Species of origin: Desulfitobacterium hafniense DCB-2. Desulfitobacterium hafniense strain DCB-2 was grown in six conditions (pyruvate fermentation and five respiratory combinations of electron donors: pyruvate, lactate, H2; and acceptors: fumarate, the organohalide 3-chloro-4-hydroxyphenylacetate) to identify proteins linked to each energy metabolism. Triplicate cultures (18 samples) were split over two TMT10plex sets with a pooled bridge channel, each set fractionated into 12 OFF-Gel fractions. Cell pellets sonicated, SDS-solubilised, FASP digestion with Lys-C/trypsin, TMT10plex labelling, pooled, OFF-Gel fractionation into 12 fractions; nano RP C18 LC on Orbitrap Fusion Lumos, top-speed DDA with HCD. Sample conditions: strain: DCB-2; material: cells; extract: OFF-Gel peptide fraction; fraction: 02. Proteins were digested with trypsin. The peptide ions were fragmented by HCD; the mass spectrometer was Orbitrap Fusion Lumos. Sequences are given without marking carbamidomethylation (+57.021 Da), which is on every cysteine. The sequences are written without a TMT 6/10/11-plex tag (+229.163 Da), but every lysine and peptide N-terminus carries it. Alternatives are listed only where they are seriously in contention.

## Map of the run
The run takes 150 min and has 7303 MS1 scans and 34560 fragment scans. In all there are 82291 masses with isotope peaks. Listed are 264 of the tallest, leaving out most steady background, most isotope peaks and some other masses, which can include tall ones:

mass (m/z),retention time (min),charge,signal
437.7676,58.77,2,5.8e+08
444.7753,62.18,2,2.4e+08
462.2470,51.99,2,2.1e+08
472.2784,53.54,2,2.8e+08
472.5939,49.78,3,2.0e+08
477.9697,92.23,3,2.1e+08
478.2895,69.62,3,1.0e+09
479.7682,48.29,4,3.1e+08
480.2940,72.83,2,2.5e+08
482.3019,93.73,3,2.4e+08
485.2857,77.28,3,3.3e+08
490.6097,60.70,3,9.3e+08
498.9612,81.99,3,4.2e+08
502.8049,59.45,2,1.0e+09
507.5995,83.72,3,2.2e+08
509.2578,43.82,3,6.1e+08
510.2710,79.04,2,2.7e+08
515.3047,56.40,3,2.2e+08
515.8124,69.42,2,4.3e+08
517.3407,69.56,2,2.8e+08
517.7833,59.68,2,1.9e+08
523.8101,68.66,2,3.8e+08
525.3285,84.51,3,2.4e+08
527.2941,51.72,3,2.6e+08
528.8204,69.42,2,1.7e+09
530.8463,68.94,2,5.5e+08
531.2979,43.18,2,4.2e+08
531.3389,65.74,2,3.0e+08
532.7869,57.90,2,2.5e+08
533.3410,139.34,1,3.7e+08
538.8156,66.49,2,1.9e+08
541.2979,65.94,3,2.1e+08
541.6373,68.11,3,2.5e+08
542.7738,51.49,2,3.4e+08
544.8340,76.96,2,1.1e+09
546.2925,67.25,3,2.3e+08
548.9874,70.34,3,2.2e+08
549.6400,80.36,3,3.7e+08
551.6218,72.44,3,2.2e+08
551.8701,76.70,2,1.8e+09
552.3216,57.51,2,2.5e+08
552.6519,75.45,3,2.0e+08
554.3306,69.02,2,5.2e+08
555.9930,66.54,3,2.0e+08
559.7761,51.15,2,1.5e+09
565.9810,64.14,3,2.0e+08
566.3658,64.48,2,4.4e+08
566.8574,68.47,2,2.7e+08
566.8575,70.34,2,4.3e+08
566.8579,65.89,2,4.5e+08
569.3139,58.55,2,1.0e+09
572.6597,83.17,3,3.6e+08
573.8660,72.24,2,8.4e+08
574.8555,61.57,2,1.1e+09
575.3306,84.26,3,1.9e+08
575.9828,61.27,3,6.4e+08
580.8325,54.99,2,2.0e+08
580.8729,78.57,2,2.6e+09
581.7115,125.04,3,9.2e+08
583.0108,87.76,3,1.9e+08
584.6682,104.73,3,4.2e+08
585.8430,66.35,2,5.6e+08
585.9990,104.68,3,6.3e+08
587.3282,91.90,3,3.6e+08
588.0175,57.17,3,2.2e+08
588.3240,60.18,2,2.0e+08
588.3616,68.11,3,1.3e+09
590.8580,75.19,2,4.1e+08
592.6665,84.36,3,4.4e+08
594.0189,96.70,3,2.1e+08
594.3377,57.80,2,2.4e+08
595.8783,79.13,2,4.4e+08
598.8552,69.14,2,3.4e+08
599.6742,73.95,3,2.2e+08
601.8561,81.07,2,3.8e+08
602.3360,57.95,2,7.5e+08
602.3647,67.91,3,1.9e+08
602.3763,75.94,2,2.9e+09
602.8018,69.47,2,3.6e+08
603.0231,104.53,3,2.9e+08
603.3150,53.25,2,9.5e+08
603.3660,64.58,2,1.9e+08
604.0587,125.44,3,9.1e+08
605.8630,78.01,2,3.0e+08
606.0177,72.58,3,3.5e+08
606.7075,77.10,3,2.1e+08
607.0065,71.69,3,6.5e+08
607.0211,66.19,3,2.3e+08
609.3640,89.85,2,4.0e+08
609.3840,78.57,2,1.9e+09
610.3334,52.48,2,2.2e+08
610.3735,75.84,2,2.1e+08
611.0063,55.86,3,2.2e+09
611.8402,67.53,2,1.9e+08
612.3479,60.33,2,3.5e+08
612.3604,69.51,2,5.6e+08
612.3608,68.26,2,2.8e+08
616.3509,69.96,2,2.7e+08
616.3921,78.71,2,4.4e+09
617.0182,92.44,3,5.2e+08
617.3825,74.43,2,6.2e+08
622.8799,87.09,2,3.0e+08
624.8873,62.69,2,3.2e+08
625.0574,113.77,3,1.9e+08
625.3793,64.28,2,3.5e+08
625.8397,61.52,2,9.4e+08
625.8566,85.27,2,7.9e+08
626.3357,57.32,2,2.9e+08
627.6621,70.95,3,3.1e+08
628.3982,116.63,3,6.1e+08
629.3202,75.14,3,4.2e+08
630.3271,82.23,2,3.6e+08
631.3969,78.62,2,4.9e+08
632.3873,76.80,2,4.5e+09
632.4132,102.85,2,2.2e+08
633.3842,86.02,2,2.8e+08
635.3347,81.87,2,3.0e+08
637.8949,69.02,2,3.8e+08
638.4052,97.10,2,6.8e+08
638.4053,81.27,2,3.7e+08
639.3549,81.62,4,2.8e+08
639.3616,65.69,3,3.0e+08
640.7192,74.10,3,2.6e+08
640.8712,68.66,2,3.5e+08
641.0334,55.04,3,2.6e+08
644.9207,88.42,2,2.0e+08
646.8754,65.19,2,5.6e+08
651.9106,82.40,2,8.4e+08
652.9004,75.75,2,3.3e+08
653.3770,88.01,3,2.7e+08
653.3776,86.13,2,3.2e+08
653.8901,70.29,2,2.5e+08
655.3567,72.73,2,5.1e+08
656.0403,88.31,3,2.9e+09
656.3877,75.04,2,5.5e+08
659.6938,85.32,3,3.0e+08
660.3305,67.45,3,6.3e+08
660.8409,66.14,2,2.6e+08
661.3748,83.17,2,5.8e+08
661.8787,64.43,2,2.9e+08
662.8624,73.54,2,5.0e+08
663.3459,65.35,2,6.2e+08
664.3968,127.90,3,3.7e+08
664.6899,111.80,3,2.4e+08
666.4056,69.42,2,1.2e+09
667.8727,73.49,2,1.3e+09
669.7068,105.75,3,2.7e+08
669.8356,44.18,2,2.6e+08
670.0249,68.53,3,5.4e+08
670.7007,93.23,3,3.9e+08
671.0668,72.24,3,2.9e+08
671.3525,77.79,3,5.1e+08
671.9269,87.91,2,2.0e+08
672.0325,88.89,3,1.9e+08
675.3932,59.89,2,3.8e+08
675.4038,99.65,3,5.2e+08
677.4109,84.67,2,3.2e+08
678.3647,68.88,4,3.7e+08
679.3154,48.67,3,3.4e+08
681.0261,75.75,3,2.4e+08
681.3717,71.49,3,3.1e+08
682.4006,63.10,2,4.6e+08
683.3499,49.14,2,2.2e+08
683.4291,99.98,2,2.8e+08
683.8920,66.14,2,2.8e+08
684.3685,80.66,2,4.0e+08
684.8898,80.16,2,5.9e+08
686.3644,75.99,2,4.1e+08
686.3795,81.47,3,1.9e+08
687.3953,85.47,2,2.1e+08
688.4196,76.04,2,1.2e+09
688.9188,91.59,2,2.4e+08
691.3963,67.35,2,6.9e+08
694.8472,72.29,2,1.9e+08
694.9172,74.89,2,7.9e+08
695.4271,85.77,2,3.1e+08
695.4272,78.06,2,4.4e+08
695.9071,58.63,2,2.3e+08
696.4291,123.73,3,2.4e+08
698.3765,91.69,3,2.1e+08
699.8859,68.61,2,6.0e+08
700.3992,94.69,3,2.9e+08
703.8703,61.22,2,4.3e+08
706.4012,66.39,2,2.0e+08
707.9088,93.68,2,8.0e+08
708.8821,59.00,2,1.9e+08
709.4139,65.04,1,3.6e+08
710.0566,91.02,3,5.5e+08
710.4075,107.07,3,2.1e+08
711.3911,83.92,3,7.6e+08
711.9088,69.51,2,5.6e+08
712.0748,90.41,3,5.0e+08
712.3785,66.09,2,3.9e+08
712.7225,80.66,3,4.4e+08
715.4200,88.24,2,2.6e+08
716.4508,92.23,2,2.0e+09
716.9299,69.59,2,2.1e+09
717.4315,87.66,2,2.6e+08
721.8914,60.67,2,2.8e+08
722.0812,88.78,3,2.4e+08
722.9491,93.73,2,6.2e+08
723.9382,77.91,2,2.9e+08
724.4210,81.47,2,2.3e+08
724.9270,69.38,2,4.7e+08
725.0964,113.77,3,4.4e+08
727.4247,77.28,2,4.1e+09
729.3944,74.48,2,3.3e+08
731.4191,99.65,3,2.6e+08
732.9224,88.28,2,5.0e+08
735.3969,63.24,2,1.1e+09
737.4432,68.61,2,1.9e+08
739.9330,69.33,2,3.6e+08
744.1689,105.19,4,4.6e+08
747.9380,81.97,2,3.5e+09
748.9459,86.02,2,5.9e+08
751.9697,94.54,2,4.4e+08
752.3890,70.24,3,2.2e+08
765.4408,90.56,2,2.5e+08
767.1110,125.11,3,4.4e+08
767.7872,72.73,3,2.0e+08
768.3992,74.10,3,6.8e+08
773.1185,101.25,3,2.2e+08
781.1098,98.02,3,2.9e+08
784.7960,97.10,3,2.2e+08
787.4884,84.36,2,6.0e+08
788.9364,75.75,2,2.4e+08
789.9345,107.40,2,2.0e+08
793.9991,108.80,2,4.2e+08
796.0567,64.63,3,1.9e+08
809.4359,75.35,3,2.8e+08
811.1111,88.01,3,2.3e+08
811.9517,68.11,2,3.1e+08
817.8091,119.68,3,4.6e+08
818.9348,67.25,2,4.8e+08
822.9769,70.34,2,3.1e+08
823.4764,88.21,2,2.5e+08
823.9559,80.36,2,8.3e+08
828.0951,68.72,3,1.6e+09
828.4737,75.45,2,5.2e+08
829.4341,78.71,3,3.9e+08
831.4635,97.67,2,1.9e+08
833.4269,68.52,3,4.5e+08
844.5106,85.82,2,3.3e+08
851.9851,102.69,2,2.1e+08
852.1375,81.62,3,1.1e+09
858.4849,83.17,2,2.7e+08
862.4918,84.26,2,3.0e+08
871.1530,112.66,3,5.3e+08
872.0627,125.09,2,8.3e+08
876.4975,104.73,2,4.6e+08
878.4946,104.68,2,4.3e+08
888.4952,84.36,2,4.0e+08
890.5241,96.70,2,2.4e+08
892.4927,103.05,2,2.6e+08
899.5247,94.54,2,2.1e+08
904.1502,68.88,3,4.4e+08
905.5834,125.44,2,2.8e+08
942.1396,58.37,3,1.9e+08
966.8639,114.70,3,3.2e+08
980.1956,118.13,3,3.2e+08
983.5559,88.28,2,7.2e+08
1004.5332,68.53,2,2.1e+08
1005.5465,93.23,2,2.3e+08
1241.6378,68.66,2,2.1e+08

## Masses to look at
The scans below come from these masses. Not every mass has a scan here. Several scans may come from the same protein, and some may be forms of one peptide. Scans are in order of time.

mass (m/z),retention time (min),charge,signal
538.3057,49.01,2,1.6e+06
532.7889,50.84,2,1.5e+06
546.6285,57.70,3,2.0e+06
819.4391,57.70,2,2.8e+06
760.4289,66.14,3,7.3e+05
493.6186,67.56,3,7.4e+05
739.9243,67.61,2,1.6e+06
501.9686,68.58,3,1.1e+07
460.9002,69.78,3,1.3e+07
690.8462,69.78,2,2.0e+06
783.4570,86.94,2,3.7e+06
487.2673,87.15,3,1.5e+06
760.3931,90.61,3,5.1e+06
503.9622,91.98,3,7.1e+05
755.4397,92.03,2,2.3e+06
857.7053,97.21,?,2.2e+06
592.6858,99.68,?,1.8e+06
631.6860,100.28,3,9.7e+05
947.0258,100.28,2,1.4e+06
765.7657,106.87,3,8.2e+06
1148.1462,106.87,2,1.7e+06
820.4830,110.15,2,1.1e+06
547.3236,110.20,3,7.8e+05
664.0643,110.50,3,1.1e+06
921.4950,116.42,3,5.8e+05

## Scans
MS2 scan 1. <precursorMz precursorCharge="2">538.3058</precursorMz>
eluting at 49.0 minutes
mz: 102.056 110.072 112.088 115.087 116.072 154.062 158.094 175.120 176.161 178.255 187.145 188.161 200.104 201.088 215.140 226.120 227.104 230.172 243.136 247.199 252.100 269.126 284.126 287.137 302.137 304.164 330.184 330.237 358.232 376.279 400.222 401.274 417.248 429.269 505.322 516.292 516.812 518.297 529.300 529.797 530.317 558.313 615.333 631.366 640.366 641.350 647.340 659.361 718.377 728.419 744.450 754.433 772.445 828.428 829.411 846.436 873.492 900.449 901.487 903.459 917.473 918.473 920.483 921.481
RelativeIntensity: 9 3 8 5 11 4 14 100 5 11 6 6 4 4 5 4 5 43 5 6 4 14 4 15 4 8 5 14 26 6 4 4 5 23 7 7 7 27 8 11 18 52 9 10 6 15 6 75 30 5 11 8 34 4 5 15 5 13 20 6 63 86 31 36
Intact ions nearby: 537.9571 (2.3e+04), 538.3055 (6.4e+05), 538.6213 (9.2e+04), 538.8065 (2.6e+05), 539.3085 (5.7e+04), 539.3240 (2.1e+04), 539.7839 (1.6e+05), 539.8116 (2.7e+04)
Fragment assignments: 102.056: Imm-E, 112.088: Imm-R-NH3, 158.094: y1-NH3+, 175.120: y1+, 187.145: internal TL-CO, 201.088: internal AE, 215.140: internal TL, 230.172: whole tag, 243.136: internal LE, 284.126: internal AET-H2O, 287.137: y2-NH3+, 302.137: internal AET, 304.164: y2+, 330.237: a1+, 358.232: b1+, 400.222: y3-NH3+, 401.274: a2+, 417.248: y3+, 429.269: b2+, 518.297: y4+, 529.300: precursor-H2O++, 530.317: a3+, 558.313: b3+, 631.366: a4+, 641.350: b4-H2O+, 647.340: y5+, 659.361: b4+, 718.377: y6+, 744.450: a5+, 754.433: b5-H2O+, 772.445: b5+, 873.492: a6+, 901.487: b6+
Match: QAETLER 0.99
Source protein: Cyclic pyranopterin monophosphate synthase (moaC, B8FNT2)

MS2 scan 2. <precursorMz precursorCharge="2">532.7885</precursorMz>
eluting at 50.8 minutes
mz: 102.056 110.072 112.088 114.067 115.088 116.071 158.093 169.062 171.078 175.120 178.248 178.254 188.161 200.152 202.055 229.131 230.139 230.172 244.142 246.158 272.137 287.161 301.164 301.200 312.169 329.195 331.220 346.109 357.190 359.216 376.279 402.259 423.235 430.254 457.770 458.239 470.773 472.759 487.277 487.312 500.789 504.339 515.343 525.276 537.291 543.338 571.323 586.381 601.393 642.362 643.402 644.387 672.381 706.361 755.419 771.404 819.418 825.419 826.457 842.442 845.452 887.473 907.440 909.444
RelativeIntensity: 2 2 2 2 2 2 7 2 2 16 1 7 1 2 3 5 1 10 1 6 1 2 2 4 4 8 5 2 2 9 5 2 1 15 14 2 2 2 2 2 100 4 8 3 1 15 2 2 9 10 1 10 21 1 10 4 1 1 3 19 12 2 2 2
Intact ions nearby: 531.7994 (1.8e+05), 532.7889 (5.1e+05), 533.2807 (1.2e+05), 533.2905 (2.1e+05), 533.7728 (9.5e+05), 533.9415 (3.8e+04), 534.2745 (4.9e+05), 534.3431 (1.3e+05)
Fragment assignments: 102.056: Imm-E, 112.088: Imm-R-NH3, 158.093: y1-NH3+, 175.120: y1+, 229.131: y2-NH3+, 230.172: whole tag, 246.158: y2+, 329.195: y3-CH4SO+, 331.220: a1+, 359.216: b1+, 402.259: a2+, 430.254: b2+, 458.239: y4-CH4SO+, 500.789: precursor-CH4SO++, 515.343: a3+, 543.338: b3+, 571.323: y5-CH4SO+, 642.362: y6-CH4SO+, 644.387: a4+, 672.381: b4+, 706.361: y6+, 755.419: b5-CH4SO+, 819.418: b5+, 826.457: b6-CH4SO+
Match: EAIEM[Oxidation]AR 0.99
Source protein: Chromosome segregation ATPase-like protein (Dhaf_0670, B8FVU9)

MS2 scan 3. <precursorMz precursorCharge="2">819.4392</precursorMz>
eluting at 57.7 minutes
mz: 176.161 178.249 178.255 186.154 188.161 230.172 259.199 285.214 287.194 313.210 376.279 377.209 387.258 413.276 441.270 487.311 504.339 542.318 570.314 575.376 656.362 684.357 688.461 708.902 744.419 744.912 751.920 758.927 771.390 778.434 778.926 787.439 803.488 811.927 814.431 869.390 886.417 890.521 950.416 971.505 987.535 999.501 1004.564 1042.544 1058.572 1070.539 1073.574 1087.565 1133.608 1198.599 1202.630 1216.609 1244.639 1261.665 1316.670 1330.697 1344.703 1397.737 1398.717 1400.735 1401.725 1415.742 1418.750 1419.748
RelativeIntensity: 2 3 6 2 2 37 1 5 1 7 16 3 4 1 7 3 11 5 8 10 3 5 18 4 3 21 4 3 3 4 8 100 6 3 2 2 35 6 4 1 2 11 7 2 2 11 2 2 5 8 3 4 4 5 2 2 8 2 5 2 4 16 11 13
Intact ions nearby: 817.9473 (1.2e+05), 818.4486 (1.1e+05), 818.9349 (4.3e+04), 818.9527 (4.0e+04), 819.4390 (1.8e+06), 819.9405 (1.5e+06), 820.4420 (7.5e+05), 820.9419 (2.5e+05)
Fragment assignments: 230.172: whole tag, 376.279: y1+, 377.209: b1+, 441.270: b2-CH4SO+, 487.311: y2-NH3+, 504.339: y2+, 570.314: b3-CH4SO+, 575.376: y3+, 684.357: b4-CH4SO+, 688.461: y4+, 771.390: b5-CH4SO+, 787.439: precursor-CH4SO++, 803.488: y5+, 886.417: b6-CH4SO+, 890.521: y6+, 950.416: b6+, 987.535: y7-NH3+, 999.501: b7-CH4SO+, 1004.564: y7+, 1070.539: b8-CH4SO+, 1133.608: y8+, 1198.599: b9-CH4SO+, 1244.639: y9-NH3+, 1261.665: y9+
Match: M[Oxidation]QENSDLAQK 0.99
Source protein: Transcriptional regulator (Dhaf_3585, B8FQR5)

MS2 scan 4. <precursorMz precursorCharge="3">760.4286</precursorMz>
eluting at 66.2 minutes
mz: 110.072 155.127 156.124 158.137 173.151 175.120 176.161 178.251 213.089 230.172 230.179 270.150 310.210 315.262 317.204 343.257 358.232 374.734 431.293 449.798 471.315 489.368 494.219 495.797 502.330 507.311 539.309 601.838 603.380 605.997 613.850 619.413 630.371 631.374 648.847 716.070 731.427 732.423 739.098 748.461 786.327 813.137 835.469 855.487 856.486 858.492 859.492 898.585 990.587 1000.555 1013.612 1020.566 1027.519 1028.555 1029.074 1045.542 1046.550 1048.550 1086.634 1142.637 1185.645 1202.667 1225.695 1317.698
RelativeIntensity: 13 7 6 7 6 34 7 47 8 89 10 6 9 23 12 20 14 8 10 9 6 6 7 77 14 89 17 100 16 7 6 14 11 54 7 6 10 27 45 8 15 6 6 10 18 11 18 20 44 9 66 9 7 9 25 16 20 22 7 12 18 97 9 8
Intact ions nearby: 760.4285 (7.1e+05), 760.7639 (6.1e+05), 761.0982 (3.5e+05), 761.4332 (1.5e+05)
Fragment assignments: 175.120: y1+, 230.172: whole tag, 310.210: y3++, 315.262: a1+, 343.257: b1+, 374.734: y4++, 495.797: y6++, 539.309: b5++, 601.838: y8++, 619.413: y3+, 731.427: y4-NH3+, 739.098: precursor-CH4SO+++, 748.461: y4+, 859.492: y5-H2O+, 898.585: b4-CH4SO+, 990.587: y6+, 1013.612: b5-CH4SO+, 1185.645: y8-NH3+, 1202.667: y8+, 1225.695: b7-CH4SO+, 1317.698: y9+
Match: LM[Oxidation]KDDPDLEESKR 0.99
Source protein: Polyprenyl synthetase (Dhaf_3364, B8G2N2)

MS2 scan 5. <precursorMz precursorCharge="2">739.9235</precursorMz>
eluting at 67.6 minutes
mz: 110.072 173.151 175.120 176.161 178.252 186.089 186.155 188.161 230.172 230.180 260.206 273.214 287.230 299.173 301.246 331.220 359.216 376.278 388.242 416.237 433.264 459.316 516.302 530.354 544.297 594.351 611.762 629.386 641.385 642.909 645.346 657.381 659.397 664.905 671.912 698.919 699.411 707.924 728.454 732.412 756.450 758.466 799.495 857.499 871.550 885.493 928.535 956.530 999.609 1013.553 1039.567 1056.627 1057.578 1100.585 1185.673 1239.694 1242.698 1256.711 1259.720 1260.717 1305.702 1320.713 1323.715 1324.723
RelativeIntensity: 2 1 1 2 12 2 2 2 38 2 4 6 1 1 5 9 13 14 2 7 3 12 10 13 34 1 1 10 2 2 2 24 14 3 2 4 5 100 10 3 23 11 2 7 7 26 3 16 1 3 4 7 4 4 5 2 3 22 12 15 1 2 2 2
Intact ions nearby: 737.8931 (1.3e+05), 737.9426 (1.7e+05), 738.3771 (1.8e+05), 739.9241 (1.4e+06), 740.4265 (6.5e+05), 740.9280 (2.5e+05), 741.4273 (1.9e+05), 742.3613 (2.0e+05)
Fragment assignments: 230.172: whole tag, 299.173: internal GQL, 331.220: a1+, 359.216: b1+, 376.278: y1+, 388.242: a2+, 416.237: b2+, 459.316: y2-CH4SO+, 516.302: a3+, 530.354: y3-CH4SO+, 544.297: b3+, 594.351: y3+, 629.386: a4+, 657.381: b4+, 659.397: y4-CH4SO+, 707.924: precursor-CH4SO++, 728.454: a5+, 756.450: b5+, 758.466: y5-CH4SO+, 857.499: a6+, 871.550: y6-CH4SO+, 885.493: b6+, 928.535: a7+, 956.530: b7+, 999.609: y7-CH4SO+, 1039.567: b8-CH4SO+, 1056.627: y8-CH4SO+
Match: EGQLVEAM[Oxidation]K 0.99
Source protein: Chromosome segregation ATPase-like protein (Dhaf_0670, B8FVU9)

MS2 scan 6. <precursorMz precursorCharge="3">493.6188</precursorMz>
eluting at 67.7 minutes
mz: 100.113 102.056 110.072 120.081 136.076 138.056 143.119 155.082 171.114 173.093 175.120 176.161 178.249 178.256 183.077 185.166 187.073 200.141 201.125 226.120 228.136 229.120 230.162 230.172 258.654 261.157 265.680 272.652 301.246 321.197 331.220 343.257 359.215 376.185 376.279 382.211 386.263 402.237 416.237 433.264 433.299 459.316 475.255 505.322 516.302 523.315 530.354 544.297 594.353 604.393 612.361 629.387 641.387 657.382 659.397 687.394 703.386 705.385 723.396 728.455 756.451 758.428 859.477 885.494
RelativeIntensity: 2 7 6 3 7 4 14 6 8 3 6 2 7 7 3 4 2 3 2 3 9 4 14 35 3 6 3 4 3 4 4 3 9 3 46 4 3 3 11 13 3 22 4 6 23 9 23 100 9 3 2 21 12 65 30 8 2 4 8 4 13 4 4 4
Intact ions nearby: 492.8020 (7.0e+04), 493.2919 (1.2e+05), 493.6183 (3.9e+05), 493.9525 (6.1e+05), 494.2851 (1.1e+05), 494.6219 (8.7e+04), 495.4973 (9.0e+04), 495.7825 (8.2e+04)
The same neutral mass as scan 5, in a different charge state and at about the same time. Shared peaks include that scan's b1+, b2+, b3+, b4+, b5+, b6+, y1+ and y3+.
Fragment assignments: 102.056: Imm-E, 201.125: internal VE-CO, 229.120: internal VE, 230.172: whole tag, 331.220: a1+, 359.215: b1+, 376.279: y1+, 416.237: b2+, 459.316: y2-CH4SO+, 516.302: a3+, 523.315: y2+, 530.354: y3-CH4SO+, 544.297: b3+, 594.353: y3+, 629.387: a4+, 657.382: b4+, 659.397: y4-CH4SO+, 705.385: y4-H2O+, 723.396: y4+, 728.455: a5+, 756.451: b5+, 885.494: b6+
Match: EGQLVEAM[Oxidation]K 0.99
Source protein: Chromosome segregation ATPase-like protein (Dhaf_0670, B8FVU9)

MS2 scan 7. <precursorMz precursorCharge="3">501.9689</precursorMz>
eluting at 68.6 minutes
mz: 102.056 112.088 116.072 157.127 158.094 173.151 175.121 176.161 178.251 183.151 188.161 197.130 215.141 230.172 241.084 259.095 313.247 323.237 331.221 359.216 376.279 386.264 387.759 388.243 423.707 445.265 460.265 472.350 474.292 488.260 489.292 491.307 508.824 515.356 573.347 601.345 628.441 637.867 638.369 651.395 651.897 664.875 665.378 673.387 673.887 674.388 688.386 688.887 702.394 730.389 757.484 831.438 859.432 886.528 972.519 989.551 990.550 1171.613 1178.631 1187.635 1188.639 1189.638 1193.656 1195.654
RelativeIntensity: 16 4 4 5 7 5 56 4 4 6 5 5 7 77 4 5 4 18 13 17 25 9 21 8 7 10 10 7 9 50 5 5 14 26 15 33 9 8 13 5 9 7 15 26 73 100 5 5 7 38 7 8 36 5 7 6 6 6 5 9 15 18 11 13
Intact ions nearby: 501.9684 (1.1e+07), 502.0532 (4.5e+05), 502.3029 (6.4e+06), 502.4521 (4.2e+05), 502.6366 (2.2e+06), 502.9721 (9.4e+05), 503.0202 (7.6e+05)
Fragment assignments: 102.056: Imm-E, 112.088: Imm-R-NH3, 158.094: y1-NH3+, 175.121: y1+, 230.172: whole tag, 241.084: internal EE-H2O, 259.095: internal EE, 323.237: y3++, 331.221: a1+, 359.216: b1+, 387.759: y4++, 460.265: a2+, 488.260: b2+, 508.824: y6++, 515.356: y2-NH3+, 573.347: y7++, 601.345: b3+, 628.441: y3-NH3+, 702.394: a4+, 730.389: b4+, 757.484: y4-NH3+, 831.438: a5+, 859.432: b5+, 886.528: y5-NH3+, 972.519: b6+
Match: EELEEIKR 0.99
Source protein: Polyprenyl synthetase (Dhaf_3364, B8G2N2)

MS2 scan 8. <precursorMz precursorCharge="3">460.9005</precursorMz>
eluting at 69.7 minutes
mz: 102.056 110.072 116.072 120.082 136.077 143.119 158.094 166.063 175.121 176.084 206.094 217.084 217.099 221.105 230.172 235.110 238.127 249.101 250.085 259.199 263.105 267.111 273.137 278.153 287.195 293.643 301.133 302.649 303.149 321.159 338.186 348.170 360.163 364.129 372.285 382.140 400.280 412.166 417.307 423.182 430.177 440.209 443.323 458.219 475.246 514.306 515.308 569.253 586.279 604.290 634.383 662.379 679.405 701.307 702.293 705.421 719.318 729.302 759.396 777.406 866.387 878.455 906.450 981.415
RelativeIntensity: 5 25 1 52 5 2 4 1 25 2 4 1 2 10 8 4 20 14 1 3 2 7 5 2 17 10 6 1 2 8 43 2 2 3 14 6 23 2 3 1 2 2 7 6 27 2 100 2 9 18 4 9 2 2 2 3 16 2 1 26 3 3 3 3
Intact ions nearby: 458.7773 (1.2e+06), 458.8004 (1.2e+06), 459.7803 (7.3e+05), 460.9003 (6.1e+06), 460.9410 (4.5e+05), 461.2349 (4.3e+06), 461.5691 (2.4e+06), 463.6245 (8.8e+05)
Fragment assignments: 102.056: Imm-E, 110.072: Imm-H, 120.082: Imm-F, 136.077: Imm-Y, 158.094: y1-NH3+, 175.121: y1+, 230.172: whole tag, 235.110: internal DF-CO, 238.127: y3++, 249.101: internal EH-H2O, 259.199: a1+, 263.105: internal DF, 267.111: internal EH, 273.137: internal HY-CO, 287.195: b1+, 293.643: y4-H2O++, 301.133: internal HY, 302.649: y4++, 321.159: y2-NH3+, 338.186: y2+, 360.163: y5++, 364.129: internal DEH-H2O, 372.285: a2+, 382.140: internal DEH, 400.280: b2+, 412.166: internal EHY-H2O, 430.177: internal EHY, 458.219: y3-NH3+, 475.246: y3+, 515.308: b3+, 586.279: y4-H2O+, 604.290: y4+, 634.383: a4+, 662.379: b4+, 701.307: y5-H2O+, 702.293: y5-NH3+, 719.318: y5+, 759.396: b5-H2O+, 777.406: b5+, 866.387: y6+, 878.455: a6+, 906.450: b6+, 981.415: y7+
Match: GLDFDEHYR 0.99
Source protein: Hypoxanthine phosphoribosyltransferase (Dhaf_1437, B8FNW6)

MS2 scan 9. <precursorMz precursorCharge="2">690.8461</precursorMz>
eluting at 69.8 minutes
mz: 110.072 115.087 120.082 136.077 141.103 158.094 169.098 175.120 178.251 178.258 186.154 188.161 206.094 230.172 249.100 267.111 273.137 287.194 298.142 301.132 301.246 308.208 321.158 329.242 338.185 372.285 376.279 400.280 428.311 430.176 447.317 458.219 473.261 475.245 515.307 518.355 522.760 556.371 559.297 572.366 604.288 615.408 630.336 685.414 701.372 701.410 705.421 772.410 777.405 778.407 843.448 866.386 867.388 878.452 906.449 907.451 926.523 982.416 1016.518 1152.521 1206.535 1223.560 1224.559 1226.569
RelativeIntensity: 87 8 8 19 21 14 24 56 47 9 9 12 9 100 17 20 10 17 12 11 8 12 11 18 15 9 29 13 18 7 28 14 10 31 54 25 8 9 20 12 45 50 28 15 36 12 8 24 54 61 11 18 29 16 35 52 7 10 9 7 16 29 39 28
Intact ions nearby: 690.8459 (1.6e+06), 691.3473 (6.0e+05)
The same neutral mass as scan 8, at another charge and at about the same time. The peaks in common include scan 8's b3+, b5+, b6+, y1+, y2+, y3+, y4+ and y6+.
Fragment assignments: 110.072: Imm-H, 120.082: Imm-F, 136.077: Imm-Y, 158.094: y1-NH3+, 175.120: y1+, 230.172: whole tag, 287.194: b1+, 321.158: y2-NH3+, 338.185: y2+, 372.285: a2+, 400.280: b2+, 430.176: internal EHY, 458.219: y3-NH3+, 475.245: y3+, 515.307: b3+, 604.288: y4+, 777.405: b5+, 866.386: y6+, 878.452: a6+, 906.449: b6+
Match: GLDFDEHYR 0.99
Source protein: Hypoxanthine phosphoribosyltransferase (Dhaf_1437, B8FNW6)

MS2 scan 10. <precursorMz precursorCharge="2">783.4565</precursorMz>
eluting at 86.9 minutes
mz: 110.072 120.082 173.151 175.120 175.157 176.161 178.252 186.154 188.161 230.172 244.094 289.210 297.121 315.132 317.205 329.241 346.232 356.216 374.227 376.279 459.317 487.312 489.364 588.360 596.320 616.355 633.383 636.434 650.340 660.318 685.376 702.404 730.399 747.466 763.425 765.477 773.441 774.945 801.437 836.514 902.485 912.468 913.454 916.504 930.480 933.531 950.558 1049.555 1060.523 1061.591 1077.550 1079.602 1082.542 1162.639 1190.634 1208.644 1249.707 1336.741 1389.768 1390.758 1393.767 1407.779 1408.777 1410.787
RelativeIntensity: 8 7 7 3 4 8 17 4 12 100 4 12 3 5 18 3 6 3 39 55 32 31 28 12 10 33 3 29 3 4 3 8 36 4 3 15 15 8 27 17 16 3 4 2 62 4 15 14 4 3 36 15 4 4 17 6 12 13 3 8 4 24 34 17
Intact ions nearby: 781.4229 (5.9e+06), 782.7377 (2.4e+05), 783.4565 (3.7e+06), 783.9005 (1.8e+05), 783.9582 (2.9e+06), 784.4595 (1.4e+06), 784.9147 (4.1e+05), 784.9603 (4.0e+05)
Fragment assignments: 120.082: Imm-F, 230.172: whole tag, 244.094: internal EN, 289.210: a1+, 297.121: internal ENA-H2O, 315.132: internal ENA, 317.205: b1+, 346.232: a2+, 356.216: b2-H2O+, 374.227: b2+, 376.279: y1+, 459.317: a3+, 487.312: b3+, 489.364: y2+, 588.360: a4+, 616.355: b4+, 636.434: y3+, 702.404: a5+, 730.399: b5+, 747.466: y4-H2O+, 765.477: y4+, 773.441: a6+, 774.945: precursor-NH3++, 801.437: b6+, 836.514: y5+, 902.485: a7+, 912.468: b7-H2O+, 913.454: b7-NH3+, 930.480: b7+, 933.531: y6-NH3+, 950.558: y6+, 1049.555: a8+, 1060.523: b8-NH3+, 1061.591: y7-H2O+, 1077.550: b8+, 1079.602: y7+, 1162.639: a9+, 1190.634: b9+, 1249.707: y9+
Match: SGIENAEFLK 0.99
Source protein: Arsenite methyltransferase (Dhaf_1201, B8G144)

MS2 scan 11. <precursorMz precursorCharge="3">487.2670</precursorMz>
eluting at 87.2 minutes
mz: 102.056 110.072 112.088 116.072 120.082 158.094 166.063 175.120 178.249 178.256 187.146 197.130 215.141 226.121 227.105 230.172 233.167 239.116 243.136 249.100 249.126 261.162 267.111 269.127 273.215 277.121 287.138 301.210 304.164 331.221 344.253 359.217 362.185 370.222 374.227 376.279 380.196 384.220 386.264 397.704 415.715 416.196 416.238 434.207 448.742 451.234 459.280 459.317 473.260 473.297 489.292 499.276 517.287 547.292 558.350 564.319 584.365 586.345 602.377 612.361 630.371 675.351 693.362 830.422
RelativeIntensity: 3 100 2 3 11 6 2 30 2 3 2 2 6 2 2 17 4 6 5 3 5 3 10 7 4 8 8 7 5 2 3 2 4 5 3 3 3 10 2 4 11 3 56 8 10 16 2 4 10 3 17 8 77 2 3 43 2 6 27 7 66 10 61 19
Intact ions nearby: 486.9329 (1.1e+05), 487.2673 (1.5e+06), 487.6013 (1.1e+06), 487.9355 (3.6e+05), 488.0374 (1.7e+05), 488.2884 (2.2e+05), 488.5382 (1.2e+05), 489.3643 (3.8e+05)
Fragment assignments: 102.056: Imm-E, 110.072: Imm-H, 112.088: Imm-R-NH3, 120.082: Imm-F, 158.094: y1-NH3+, 175.120: y1+, 187.146: internal TL-CO, 197.130: internal TL-H2O, 215.141: internal TL, 226.121: y3++, 230.172: whole tag, 233.167: internal LF-CO, 239.116: internal HE-CO, 243.136: internal EL, 249.100: internal HE-H2O, 249.126: internal FE-CO, 261.162: internal LF, 267.111: internal HE, 273.215: a1+, 277.121: internal FE, 287.138: y2-NH3+, 301.210: b1+, 304.164: y2+, 362.185: internal LHE-H2O, 380.196: internal LHE, 384.220: b5++, 415.715: y6++, 416.238: b2+, 434.207: y3-NH3+, 448.742: b6++, 451.234: y3+, 489.292: a3+, 499.276: b3-H2O+, 517.287: b3+, 547.292: y4-NH3+, 564.319: y4+, 602.377: a4+, 612.361: b4-H2O+, 630.371: b4+, 675.351: y5-H2O+, 693.362: y5+, 830.422: y6+
Match: ADTLHELFER 0.99
Source protein: Chromosome segregation ATPase-like protein (Dhaf_0670, B8FVU9)

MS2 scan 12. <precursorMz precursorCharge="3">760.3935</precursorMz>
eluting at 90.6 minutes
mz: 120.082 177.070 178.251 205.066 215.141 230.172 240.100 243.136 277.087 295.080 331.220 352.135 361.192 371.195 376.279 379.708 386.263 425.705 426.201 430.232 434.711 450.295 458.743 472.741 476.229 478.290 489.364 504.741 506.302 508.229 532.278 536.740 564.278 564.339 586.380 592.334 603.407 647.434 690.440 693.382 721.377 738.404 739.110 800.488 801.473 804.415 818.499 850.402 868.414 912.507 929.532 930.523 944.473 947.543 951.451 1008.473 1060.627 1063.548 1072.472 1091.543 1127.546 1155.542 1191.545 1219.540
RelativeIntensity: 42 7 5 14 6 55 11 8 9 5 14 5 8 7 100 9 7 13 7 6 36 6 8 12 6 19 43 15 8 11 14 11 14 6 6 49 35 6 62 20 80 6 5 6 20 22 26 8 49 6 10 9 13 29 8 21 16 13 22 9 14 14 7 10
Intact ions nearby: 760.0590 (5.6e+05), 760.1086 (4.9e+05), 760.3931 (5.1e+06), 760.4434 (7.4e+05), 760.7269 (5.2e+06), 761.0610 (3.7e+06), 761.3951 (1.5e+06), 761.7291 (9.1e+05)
Fragment assignments: 120.082: Imm-F, 177.070: internal M[Oxidation]G-CO, 205.066: internal M[Oxidation]G, 215.141: internal LE-CO, 230.172: whole tag, 243.136: internal LE, 277.087: internal EM[Oxidation], 295.080: internal M[Oxidation]M[Oxidation], 331.220: b1+, 352.135: internal M[Oxidation]GF, 371.195: internal LEQ, 376.279: y1+, 450.295: a2+, 478.290: b2+, 489.364: y2+, 564.339: a3+, 586.380: y3-NH3+, 592.334: b3+, 603.407: y3+, 690.440: y4+, 693.382: a4+, 721.377: b4+, 800.488: y5-H2O+, 801.473: y5-NH3+, 804.415: b5-CH4SO+, 818.499: y5+, 850.402: b5-H2O+, 868.414: b5+, 929.532: y6-H2O+, 930.523: y6-NH3+, 947.543: y6+, 951.451: b6-CH4SO+, 1008.473: b7-CH4SO+, 1060.627: y7+, 1072.472: b7+, 1155.542: b8-CH4SO+, 1191.545: a8+, 1219.540: b8+
Match: TFNEM[Oxidation]M[Oxidation]GFLEQSNIK 0.99
Source protein: Metallophosphoesterase (Dhaf_3376, B8G2P4)

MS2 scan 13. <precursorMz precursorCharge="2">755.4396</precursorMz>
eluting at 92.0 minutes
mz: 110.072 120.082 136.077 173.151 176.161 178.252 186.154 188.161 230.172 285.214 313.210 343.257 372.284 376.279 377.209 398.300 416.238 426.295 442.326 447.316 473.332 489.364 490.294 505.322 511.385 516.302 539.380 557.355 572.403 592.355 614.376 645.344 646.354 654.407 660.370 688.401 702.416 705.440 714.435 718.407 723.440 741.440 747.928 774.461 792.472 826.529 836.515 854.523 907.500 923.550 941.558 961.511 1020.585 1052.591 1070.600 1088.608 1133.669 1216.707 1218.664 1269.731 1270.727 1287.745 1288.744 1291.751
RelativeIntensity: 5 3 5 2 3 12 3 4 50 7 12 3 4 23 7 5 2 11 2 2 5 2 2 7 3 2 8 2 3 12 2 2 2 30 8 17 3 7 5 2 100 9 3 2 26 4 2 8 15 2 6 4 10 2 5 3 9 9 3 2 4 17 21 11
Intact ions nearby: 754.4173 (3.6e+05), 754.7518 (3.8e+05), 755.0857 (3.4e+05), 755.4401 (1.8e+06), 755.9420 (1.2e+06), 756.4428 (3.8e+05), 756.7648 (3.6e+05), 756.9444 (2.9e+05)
Fragment assignments: 230.172: whole tag, 376.279: y1+, 377.209: b1+, 426.295: b2-CH4SO+, 490.294: b2+, 505.322: y2+, 539.380: b3-CH4SO+, 592.355: y3+, 654.407: b4-CH4SO+, 705.440: y4+, 718.407: b4+, 723.440: precursor-CH4SO++, 741.440: b5-CH4SO+, 774.461: y5-H2O+, 792.472: y5+, 854.523: b6-CH4SO+, 907.500: y6+, 941.558: b7-CH4SO+, 1020.585: y7+, 1070.600: b8-CH4SO+, 1133.669: y8+
Match: M[Oxidation]LLDSLSEK 0.99
Source protein: Nuclease SbcCD subunit D (sbcD, B8FW37)

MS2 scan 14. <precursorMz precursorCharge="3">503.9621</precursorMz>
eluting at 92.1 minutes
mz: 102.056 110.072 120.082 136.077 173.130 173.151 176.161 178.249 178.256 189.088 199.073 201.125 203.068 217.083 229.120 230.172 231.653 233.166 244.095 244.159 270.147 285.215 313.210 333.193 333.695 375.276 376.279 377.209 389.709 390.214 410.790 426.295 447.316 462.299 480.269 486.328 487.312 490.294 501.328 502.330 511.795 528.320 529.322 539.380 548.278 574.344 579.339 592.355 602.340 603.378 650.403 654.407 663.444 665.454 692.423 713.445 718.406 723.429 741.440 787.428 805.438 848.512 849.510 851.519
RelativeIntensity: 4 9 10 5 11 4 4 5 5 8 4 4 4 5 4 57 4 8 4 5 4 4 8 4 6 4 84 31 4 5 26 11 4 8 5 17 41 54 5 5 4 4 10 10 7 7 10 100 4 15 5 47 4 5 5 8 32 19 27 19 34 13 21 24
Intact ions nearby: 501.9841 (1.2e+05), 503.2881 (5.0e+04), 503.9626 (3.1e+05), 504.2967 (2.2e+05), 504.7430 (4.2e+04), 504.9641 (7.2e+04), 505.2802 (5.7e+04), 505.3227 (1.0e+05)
The same neutral mass as scan 13, at another charge and at about the same time. Shared peaks include scan 13's b1+, b2+, b4+, y1+ and y3+.
Fragment assignments: 102.056: Imm-E, 173.130: internal SL-CO, 189.088: internal SE-CO, 199.073: internal SE-H2O, 201.125: internal SL, 203.068: internal DS, 217.083: internal SE, 229.120: internal LD, 230.172: whole tag, 244.159: y2-H2O++, 376.279: y1+, 377.209: b1+, 426.295: b2-CH4SO+, 462.299: a2+, 487.312: y2-H2O+, 490.294: b2+, 539.380: b3-CH4SO+, 574.344: y3-H2O+, 592.355: y3+, 603.378: b3+, 654.407: b4-CH4SO+, 718.406: b4+, 741.440: b5-CH4SO+, 787.428: b5-H2O+, 805.438: b5+
Match: M[Oxidation]LLDSLSEK 0.99
Source protein: Nuclease SbcCD subunit D (sbcD, B8FW37)

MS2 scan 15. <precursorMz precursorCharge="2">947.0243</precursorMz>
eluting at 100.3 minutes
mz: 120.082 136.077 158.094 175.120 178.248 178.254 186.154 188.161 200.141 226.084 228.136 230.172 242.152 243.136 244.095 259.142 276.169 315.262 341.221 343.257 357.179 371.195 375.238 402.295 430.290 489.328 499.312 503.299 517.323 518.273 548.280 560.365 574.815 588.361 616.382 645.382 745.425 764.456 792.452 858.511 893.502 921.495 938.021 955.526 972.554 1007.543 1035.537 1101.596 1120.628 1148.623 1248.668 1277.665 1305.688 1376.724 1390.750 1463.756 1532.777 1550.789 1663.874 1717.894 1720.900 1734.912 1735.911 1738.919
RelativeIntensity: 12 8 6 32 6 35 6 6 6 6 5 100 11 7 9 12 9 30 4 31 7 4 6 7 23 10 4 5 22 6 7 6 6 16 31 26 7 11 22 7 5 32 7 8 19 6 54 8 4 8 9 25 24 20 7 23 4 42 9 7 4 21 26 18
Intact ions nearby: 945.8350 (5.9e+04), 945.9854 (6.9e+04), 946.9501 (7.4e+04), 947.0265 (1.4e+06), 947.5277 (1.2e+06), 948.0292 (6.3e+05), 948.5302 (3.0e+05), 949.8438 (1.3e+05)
Fragment assignments: 120.082: Imm-F, 158.094: y1-NH3+, 175.120: y1+, 200.141: internal NI-CO, 226.084: internal EN-H2O, 228.136: internal NI, 230.172: whole tag, 242.152: internal LQ, 243.136: internal IE, 244.095: internal EN, 259.142: y2-NH3+, 276.169: y2+, 315.262: a1+, 341.221: internal LQV, 343.257: b1+, 357.179: internal ENI, 371.195: internal ELQ, 375.238: y3+, 402.295: a2+, 430.290: b2+, 489.328: a3+, 499.312: b3-H2O+, 503.299: y4+, 517.323: b3+, 560.365: a4+, 588.361: b4+, 616.382: y5+, 645.382: b5+, 745.425: y6+, 764.456: a6+, 792.452: b6+, 858.511: y7+, 893.502: a7+, 921.495: b7+, 938.021: precursor-H2O++, 955.526: y8-NH3+, 972.554: y8+, 1007.543: a8+, 1035.537: b8+, 1101.596: y9+, 1120.628: a9+, 1148.623: b9+, 1248.668: y10+, 1277.665: b10+, 1305.688: y11+, 1376.724: y12+, 1390.750: b11+, 1463.756: y13+, 1532.777: y14-H2O+, 1550.789: y14+
Match: LSSAGFENIELQVTR 0.99
Source protein: Arsenite methyltransferase (Dhaf_1201, B8G144)

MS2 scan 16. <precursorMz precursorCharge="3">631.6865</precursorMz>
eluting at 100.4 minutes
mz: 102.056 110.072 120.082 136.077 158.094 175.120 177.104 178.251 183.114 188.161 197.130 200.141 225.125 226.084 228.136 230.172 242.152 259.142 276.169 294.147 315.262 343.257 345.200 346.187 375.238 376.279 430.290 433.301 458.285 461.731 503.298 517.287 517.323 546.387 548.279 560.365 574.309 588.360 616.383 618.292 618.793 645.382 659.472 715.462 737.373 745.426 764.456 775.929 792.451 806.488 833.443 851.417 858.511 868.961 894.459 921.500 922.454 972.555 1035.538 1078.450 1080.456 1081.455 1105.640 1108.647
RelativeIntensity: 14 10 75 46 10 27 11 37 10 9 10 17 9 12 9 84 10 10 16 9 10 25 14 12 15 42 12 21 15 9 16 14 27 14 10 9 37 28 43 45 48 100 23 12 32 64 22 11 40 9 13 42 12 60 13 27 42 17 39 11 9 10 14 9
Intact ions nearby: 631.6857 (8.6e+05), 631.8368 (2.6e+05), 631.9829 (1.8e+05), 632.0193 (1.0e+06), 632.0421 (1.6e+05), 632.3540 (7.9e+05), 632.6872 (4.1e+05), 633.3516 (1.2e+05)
Same neutral mass as scan 15, at another charge and at about the same time. Recurring here: scan 15's y1+, y2+, y3+, y4+, y5+, y6+, y7+ and y8+.
Fragment assignments: 102.056: Imm-E, 120.082: Imm-F, 158.094: y1-NH3+, 175.120: y1+, 200.141: internal NI-CO, 228.136: internal NI, 230.172: whole tag, 242.152: internal LQ, 259.142: y2-NH3+, 276.169: y2+, 315.262: a1+, 343.257: b1+, 375.238: y3+, 430.290: b2+, 503.298: y4+, 517.323: b3+, 560.365: a4+, 588.360: b4+, 616.383: y5+, 645.382: b5+, 745.426: y6+, 764.456: a6+, 792.451: b6+, 858.511: y7+, 921.500: b7+, 972.555: y8+, 1035.538: b8+
Match: LSSAGFENIELQVTR 0.99
Source protein: Arsenite methyltransferase (Dhaf_1201, B8G144)

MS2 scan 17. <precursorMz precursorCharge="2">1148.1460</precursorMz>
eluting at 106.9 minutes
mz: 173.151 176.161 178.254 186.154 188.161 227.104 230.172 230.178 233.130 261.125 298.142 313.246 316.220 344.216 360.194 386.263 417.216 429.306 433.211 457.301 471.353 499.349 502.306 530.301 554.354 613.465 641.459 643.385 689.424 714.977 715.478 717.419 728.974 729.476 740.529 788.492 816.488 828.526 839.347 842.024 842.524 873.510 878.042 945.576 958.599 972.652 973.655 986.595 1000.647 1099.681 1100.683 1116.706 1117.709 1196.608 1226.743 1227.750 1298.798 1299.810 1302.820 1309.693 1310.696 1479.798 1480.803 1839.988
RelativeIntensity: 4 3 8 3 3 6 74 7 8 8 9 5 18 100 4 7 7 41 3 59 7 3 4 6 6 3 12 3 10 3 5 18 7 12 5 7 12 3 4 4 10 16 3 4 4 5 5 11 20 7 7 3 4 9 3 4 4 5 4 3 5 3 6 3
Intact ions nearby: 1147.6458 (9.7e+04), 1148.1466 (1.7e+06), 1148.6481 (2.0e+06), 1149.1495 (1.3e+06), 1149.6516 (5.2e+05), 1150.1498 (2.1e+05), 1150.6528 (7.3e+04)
Fragment assignments: 227.104: internal PE, 230.172: whole tag, 233.130: internal PY-CO, 261.125: internal PY, 298.142: internal PEA, 316.220: a1+, 344.216: b1+, 360.194: internal PYV, 417.216: internal PYVG, 429.306: a2+, 457.301: b2+, 471.353: internal LK, 530.301: internal PYVGI, 554.354: b3+, 641.459: internal GILK, 643.385: internal PYVGIL, 689.424: a4+, 717.419: b4+, 728.974: b9++, 729.476: b9++ 13C, 788.492: a5+, 816.488: b5+, 839.347: y8+, 842.024: b11++, 873.510: b6+, 958.599: a7+, 986.595: b7+, 1099.681: b8+, 1100.683: b8+ 13C, 1196.608: y9+, 1309.693: y10+, 1310.696: y10+ 13C, 1479.798: y12+
Match: NLPYVGILKPEAYSSEG 0.99
Source protein: Hypoxanthine phosphoribosyltransferase (Dhaf_1437, B8FNW6)

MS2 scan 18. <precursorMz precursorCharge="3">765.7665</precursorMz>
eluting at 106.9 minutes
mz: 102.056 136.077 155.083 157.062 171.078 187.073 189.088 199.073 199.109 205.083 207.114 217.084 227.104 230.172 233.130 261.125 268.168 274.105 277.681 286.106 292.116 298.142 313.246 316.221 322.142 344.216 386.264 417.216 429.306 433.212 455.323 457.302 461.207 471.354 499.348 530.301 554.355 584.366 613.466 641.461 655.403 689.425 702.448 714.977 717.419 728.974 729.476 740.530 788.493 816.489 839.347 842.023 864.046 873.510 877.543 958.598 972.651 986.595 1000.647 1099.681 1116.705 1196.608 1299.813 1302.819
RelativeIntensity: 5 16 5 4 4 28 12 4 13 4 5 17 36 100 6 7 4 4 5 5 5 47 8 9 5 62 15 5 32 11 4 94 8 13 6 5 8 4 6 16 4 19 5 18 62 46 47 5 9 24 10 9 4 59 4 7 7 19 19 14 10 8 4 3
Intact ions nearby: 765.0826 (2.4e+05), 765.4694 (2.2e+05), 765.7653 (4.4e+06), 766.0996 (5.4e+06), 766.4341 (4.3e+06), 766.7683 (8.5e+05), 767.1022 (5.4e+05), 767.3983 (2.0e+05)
Same neutral mass as scan 17, at another charge and at about the same time. Recurring here: scan 17's b5+, b6+, b7+, b8+, b9++, b11++, y8+ and y9+.
Fragment assignments: 102.056: Imm-E, 136.077: Imm-Y, 187.073: y2-H2O+, 189.088: internal SE-CO, 199.073: internal SE-H2O, 199.109: internal PE-CO, 205.083: y2+, 217.084: internal SE, 227.104: internal PE, 230.172: whole tag, 233.130: internal PY-CO, 261.125: internal PY, 274.105: y3-H2O+, 292.116: y3+, 298.142: internal PEA, 316.221: a1+, 322.142: internal AYS, 344.216: b1+, 417.216: internal PYVG, 429.306: a2+, 455.323: internal KP, 457.302: b2+, 461.207: internal PEAY, 471.354: internal LK, 530.301: internal PYVGI, 554.355: b3+, 584.366: internal KPE, 641.461: internal GILK, 655.403: internal KPEA, 689.425: a4+, 717.419: b4+, 728.974: b9++, 729.476: b9++ 13C, 788.493: a5+, 816.489: b5+, 839.347: y8+, 842.023: b11++, 873.510: b6+, 877.543: b12++, 958.598: a7+, 986.595: b7+, 1099.681: b8+, 1196.608: y9+
Match: NLPYVGILKPEAYSSEG 0.99
Source protein: Hypoxanthine phosphoribosyltransferase (Dhaf_1437, B8FNW6)

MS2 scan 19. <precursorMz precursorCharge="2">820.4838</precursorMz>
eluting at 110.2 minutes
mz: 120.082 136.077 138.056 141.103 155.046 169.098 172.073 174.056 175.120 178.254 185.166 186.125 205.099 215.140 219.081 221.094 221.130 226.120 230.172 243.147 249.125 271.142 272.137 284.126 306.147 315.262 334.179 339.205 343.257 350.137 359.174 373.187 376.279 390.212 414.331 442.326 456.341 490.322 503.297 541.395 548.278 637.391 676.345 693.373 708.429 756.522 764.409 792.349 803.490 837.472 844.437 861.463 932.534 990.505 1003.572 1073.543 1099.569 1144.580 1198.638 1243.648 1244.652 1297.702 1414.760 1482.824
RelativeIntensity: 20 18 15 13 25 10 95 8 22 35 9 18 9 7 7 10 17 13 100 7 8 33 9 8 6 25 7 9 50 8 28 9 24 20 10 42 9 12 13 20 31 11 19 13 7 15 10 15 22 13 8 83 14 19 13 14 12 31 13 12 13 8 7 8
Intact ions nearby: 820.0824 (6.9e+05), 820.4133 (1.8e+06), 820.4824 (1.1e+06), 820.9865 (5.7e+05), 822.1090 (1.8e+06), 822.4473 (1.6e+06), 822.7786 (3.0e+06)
Fragment assignments: 120.082: Imm-F, 230.172: whole tag, 315.262: a1+, 343.257: b1+, 376.279: y1+, 414.331: a2+, 442.326: b2+, 490.322: y2+, 541.395: b3+, 637.391: y3+, 708.429: y4+, 803.490: b5+, 837.472: y5+, 932.534: b6+, 1003.572: b7+, 1099.569: y7+, 1198.638: y8+, 1297.702: y9+
Match: LVVFDEAFNK 0.99
Source protein: Chromosome segregation ATPase-like protein (Dhaf_0670, B8FVU9)

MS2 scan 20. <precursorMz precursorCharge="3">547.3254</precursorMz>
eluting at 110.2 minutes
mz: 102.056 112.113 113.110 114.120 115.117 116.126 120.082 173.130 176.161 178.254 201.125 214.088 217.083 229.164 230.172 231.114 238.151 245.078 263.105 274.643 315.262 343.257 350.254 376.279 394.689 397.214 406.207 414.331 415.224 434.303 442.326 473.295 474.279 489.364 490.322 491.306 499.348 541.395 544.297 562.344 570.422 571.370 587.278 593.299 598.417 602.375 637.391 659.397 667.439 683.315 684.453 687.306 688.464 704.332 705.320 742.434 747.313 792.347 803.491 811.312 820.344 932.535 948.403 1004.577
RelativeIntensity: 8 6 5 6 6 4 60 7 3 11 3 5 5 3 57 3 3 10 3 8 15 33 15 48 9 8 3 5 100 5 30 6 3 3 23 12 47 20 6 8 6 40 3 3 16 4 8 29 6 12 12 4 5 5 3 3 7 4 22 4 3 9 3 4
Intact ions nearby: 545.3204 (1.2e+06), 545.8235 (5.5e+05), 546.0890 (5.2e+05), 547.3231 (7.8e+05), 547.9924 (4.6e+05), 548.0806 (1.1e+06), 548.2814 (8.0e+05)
The same neutral mass as scan 19, at another charge and at about the same time. Recurring here: scan 19's b1+, b2+, b3+, b5+, b6+, y1+, y2+ and y3+.
Fragment assignments: 102.056: Imm-E, 120.082: Imm-F, 230.172: whole tag, 315.262: a1+, 343.257: b1+, 376.279: y1+, 414.331: a2+, 442.326: b2+, 473.295: y2-NH3+, 490.322: y2+, 541.395: b3+, 637.391: y3+, 688.464: b4+, 803.491: b5+, 932.535: b6+
Match: LVVFDEAFNK 0.99
Source protein: Chromosome segregation ATPase-like protein (Dhaf_0670, B8FVU9)

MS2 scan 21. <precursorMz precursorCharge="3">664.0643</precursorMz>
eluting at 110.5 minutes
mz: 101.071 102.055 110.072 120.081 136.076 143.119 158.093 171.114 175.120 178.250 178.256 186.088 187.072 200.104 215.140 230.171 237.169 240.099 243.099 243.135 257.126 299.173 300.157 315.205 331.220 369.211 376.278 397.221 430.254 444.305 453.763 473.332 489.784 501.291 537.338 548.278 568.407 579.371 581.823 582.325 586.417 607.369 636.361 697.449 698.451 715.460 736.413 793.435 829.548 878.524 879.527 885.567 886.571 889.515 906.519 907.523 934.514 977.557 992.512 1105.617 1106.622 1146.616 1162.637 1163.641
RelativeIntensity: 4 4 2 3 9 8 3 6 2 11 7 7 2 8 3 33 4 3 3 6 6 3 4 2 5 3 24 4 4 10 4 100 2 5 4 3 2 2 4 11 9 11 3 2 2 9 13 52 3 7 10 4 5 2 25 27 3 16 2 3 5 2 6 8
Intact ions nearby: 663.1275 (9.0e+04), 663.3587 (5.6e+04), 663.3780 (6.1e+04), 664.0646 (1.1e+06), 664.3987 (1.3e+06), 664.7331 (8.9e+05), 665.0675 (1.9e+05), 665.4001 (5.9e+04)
Fragment assignments: 101.071: Imm-Q, 102.055: Imm-E, 136.076: Imm-Y, 143.119: internal GL-CO, 158.093: internal QG-CO, 171.114: internal GL, 186.088: internal QG, 187.072: internal EG, 200.104: internal AQ, 215.140: internal LE-CO, 230.171: whole tag, 237.169: y2++, 243.135: internal LE, 257.126: internal AQG, 299.173: internal QGL, 300.157: internal EGL, 331.220: b1+, 376.278: y1+, 444.305: b2+, 473.332: y2+, 568.407: y3-H2O+, 579.371: a3+, 586.417: y3+, 607.369: b3+, 697.449: y4-H2O+, 715.460: y4+, 736.413: b4+, 793.435: b5+, 878.524: a6+, 885.567: y6+, 886.571: y6+ 13C, 906.519: b6+, 907.523: b6+ 13C, 977.557: b7+, 1105.617: b8+, 1162.637: b9+, 1163.641: b9+ 13C
Match: TLYEGLAQGLELPK 0.99
Source protein: Chromosome segregation ATPase-like protein (Dhaf_0670, B8FVU9)

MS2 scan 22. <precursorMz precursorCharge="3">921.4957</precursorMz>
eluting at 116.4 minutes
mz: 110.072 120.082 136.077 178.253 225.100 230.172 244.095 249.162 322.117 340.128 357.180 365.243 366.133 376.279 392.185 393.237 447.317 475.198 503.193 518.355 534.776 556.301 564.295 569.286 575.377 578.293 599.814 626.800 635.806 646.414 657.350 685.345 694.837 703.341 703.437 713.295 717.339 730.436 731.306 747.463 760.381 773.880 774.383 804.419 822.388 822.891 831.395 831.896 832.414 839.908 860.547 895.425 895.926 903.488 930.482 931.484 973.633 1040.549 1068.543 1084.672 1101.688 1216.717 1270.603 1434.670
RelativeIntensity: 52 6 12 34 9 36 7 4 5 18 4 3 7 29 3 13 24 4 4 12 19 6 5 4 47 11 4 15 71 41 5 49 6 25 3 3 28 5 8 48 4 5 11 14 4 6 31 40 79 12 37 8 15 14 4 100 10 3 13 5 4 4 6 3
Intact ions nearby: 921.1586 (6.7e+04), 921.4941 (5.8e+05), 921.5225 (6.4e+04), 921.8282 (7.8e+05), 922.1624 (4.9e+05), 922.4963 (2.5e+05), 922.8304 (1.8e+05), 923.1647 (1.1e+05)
Fragment assignments: 110.072: Imm-H, 120.082: Imm-F, 136.077: Imm-Y, 225.100: internal HS, 230.172: whole tag, 244.095: internal DQ, 322.117: internal HSD-H2O, 340.128: internal HSD, 357.180: internal LDQ, 365.243: a1+, 366.133: internal SDY, 376.279: y1+, 392.185: internal DYL, 393.237: b1+, 447.317: y2+, 503.193: internal HSDY, 518.355: y3+, 534.776: b6++, 556.301: b2+, 569.286: b7-H2O++, 575.377: y4+, 578.293: b7++, 626.800: b8-H2O++, 635.806: b8++, 646.414: y5+, 657.350: a3+, 685.345: b3+, 717.339: b9++, 730.436: y6-NH3+, 747.463: y6+, 773.880: b10++, 804.419: a4+, 822.388: b11-H2O++, 822.891: b11-H2O++ 13C, 831.395: b11++, 831.896: b11++ 13C, 832.414: b4+, 860.547: y7+, 895.425: b12++, 895.926: b12++ 13C, 903.488: a5+, 931.484: b5+, 973.633: y8+, 1040.549: a6+, 1068.543: b6+, 1084.672: y9-NH3+, 1101.688: y9+, 1216.717: y10+, 1270.603: b8+
Match: YYEFVHSDYLDQILTAGAAK 0.99
Source protein: Tryptophan--tRNA ligase (trpS, B8FS34)

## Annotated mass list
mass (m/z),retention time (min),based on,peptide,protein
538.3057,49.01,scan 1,QAETLER,moaC
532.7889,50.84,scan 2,EAIEM[Oxidation]AR,Chromosome segregation ATPase-like protein (B8FVU9)
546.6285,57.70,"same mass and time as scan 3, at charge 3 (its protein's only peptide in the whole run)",M[Oxidation]QENSDLAQK,Transcriptional regulator (B8FQR5) (rests on one peptide)
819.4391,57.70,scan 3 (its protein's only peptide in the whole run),M[Oxidation]QENSDLAQK,Transcriptional regulator (B8FQR5) (rests on one peptide)
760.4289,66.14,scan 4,LM[Oxidation]KDDPDLEESKR,Polyprenyl synthetase (B8G2N2)
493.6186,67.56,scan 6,EGQLVEAM[Oxidation]K,Chromosome segregation ATPase-like protein (B8FVU9)
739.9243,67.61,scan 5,EGQLVEAM[Oxidation]K,Chromosome segregation ATPase-like protein (B8FVU9)
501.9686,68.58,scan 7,EELEEIKR,Polyprenyl synthetase (B8G2N2)
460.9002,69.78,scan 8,GLDFDEHYR,Hypoxanthine phosphoribosyltransferase (B8FNW6)
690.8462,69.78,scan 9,GLDFDEHYR,Hypoxanthine phosphoribosyltransferase (B8FNW6)
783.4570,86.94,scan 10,SGIENAEFLK,Arsenite methyltransferase (B8G144)
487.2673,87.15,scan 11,ADTLHELFER,Chromosome segregation ATPase-like protein (B8FVU9)
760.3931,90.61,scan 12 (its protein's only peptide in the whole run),TFNEM[Oxidation]M[Oxidation]GFLEQSNIK,Metallophosphoesterase (B8G2P4) (rests on one peptide)
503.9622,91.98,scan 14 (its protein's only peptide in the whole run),M[Oxidation]LLDSLSEK,sbcD (rests on one peptide)
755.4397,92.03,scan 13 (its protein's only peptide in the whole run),M[Oxidation]LLDSLSEK,sbcD (rests on one peptide)
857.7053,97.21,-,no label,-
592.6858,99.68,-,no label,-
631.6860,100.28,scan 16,LSSAGFENIELQVTR,Arsenite methyltransferase (B8G144)
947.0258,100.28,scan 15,LSSAGFENIELQVTR,Arsenite methyltransferase (B8G144)
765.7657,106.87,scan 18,NLPYVGILKPEAYSSEG,Hypoxanthine phosphoribosyltransferase (B8FNW6)
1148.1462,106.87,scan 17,NLPYVGILKPEAYSSEG,Hypoxanthine phosphoribosyltransferase (B8FNW6)
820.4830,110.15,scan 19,LVVFDEAFNK,Chromosome segregation ATPase-like protein (B8FVU9)
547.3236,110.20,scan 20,LVVFDEAFNK,Chromosome segregation ATPase-like protein (B8FVU9)
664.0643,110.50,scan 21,TLYEGLAQGLELPK,Chromosome segregation ATPase-like protein (B8FVU9)
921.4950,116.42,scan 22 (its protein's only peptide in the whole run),YYEFVHSDYLDQILTAGAAK,trpS (rests on one peptide)

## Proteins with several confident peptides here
- Scans 2, 5, 6, 11, 19, 20 and 21: 5 peptides of Chromosome segregation ATPase-like protein (Dhaf_0670, B8FVU9). These scans cover residues 676-689, 727-735, 888-894, 951-960 and 1030-1039 of its 1159 residues.
- Scans 4 and 7: 2 peptides of Polyprenyl synthetase (Dhaf_3364, B8G2N2). These scans cover residues 10-17 and 83-95 of its 251 residues.
- Scans 8, 9, 17 and 18: 2 peptides of Hypoxanthine phosphoribosyltransferase (Dhaf_1437, B8FNW6). These scans cover residues 156-181 of its 181 residues.
- Scans 10, 15 and 16: 2 peptides of Arsenite methyltransferase (Dhaf_1201, B8G144). These scans cover residues 124-133 and 217-231 of its 270 residues.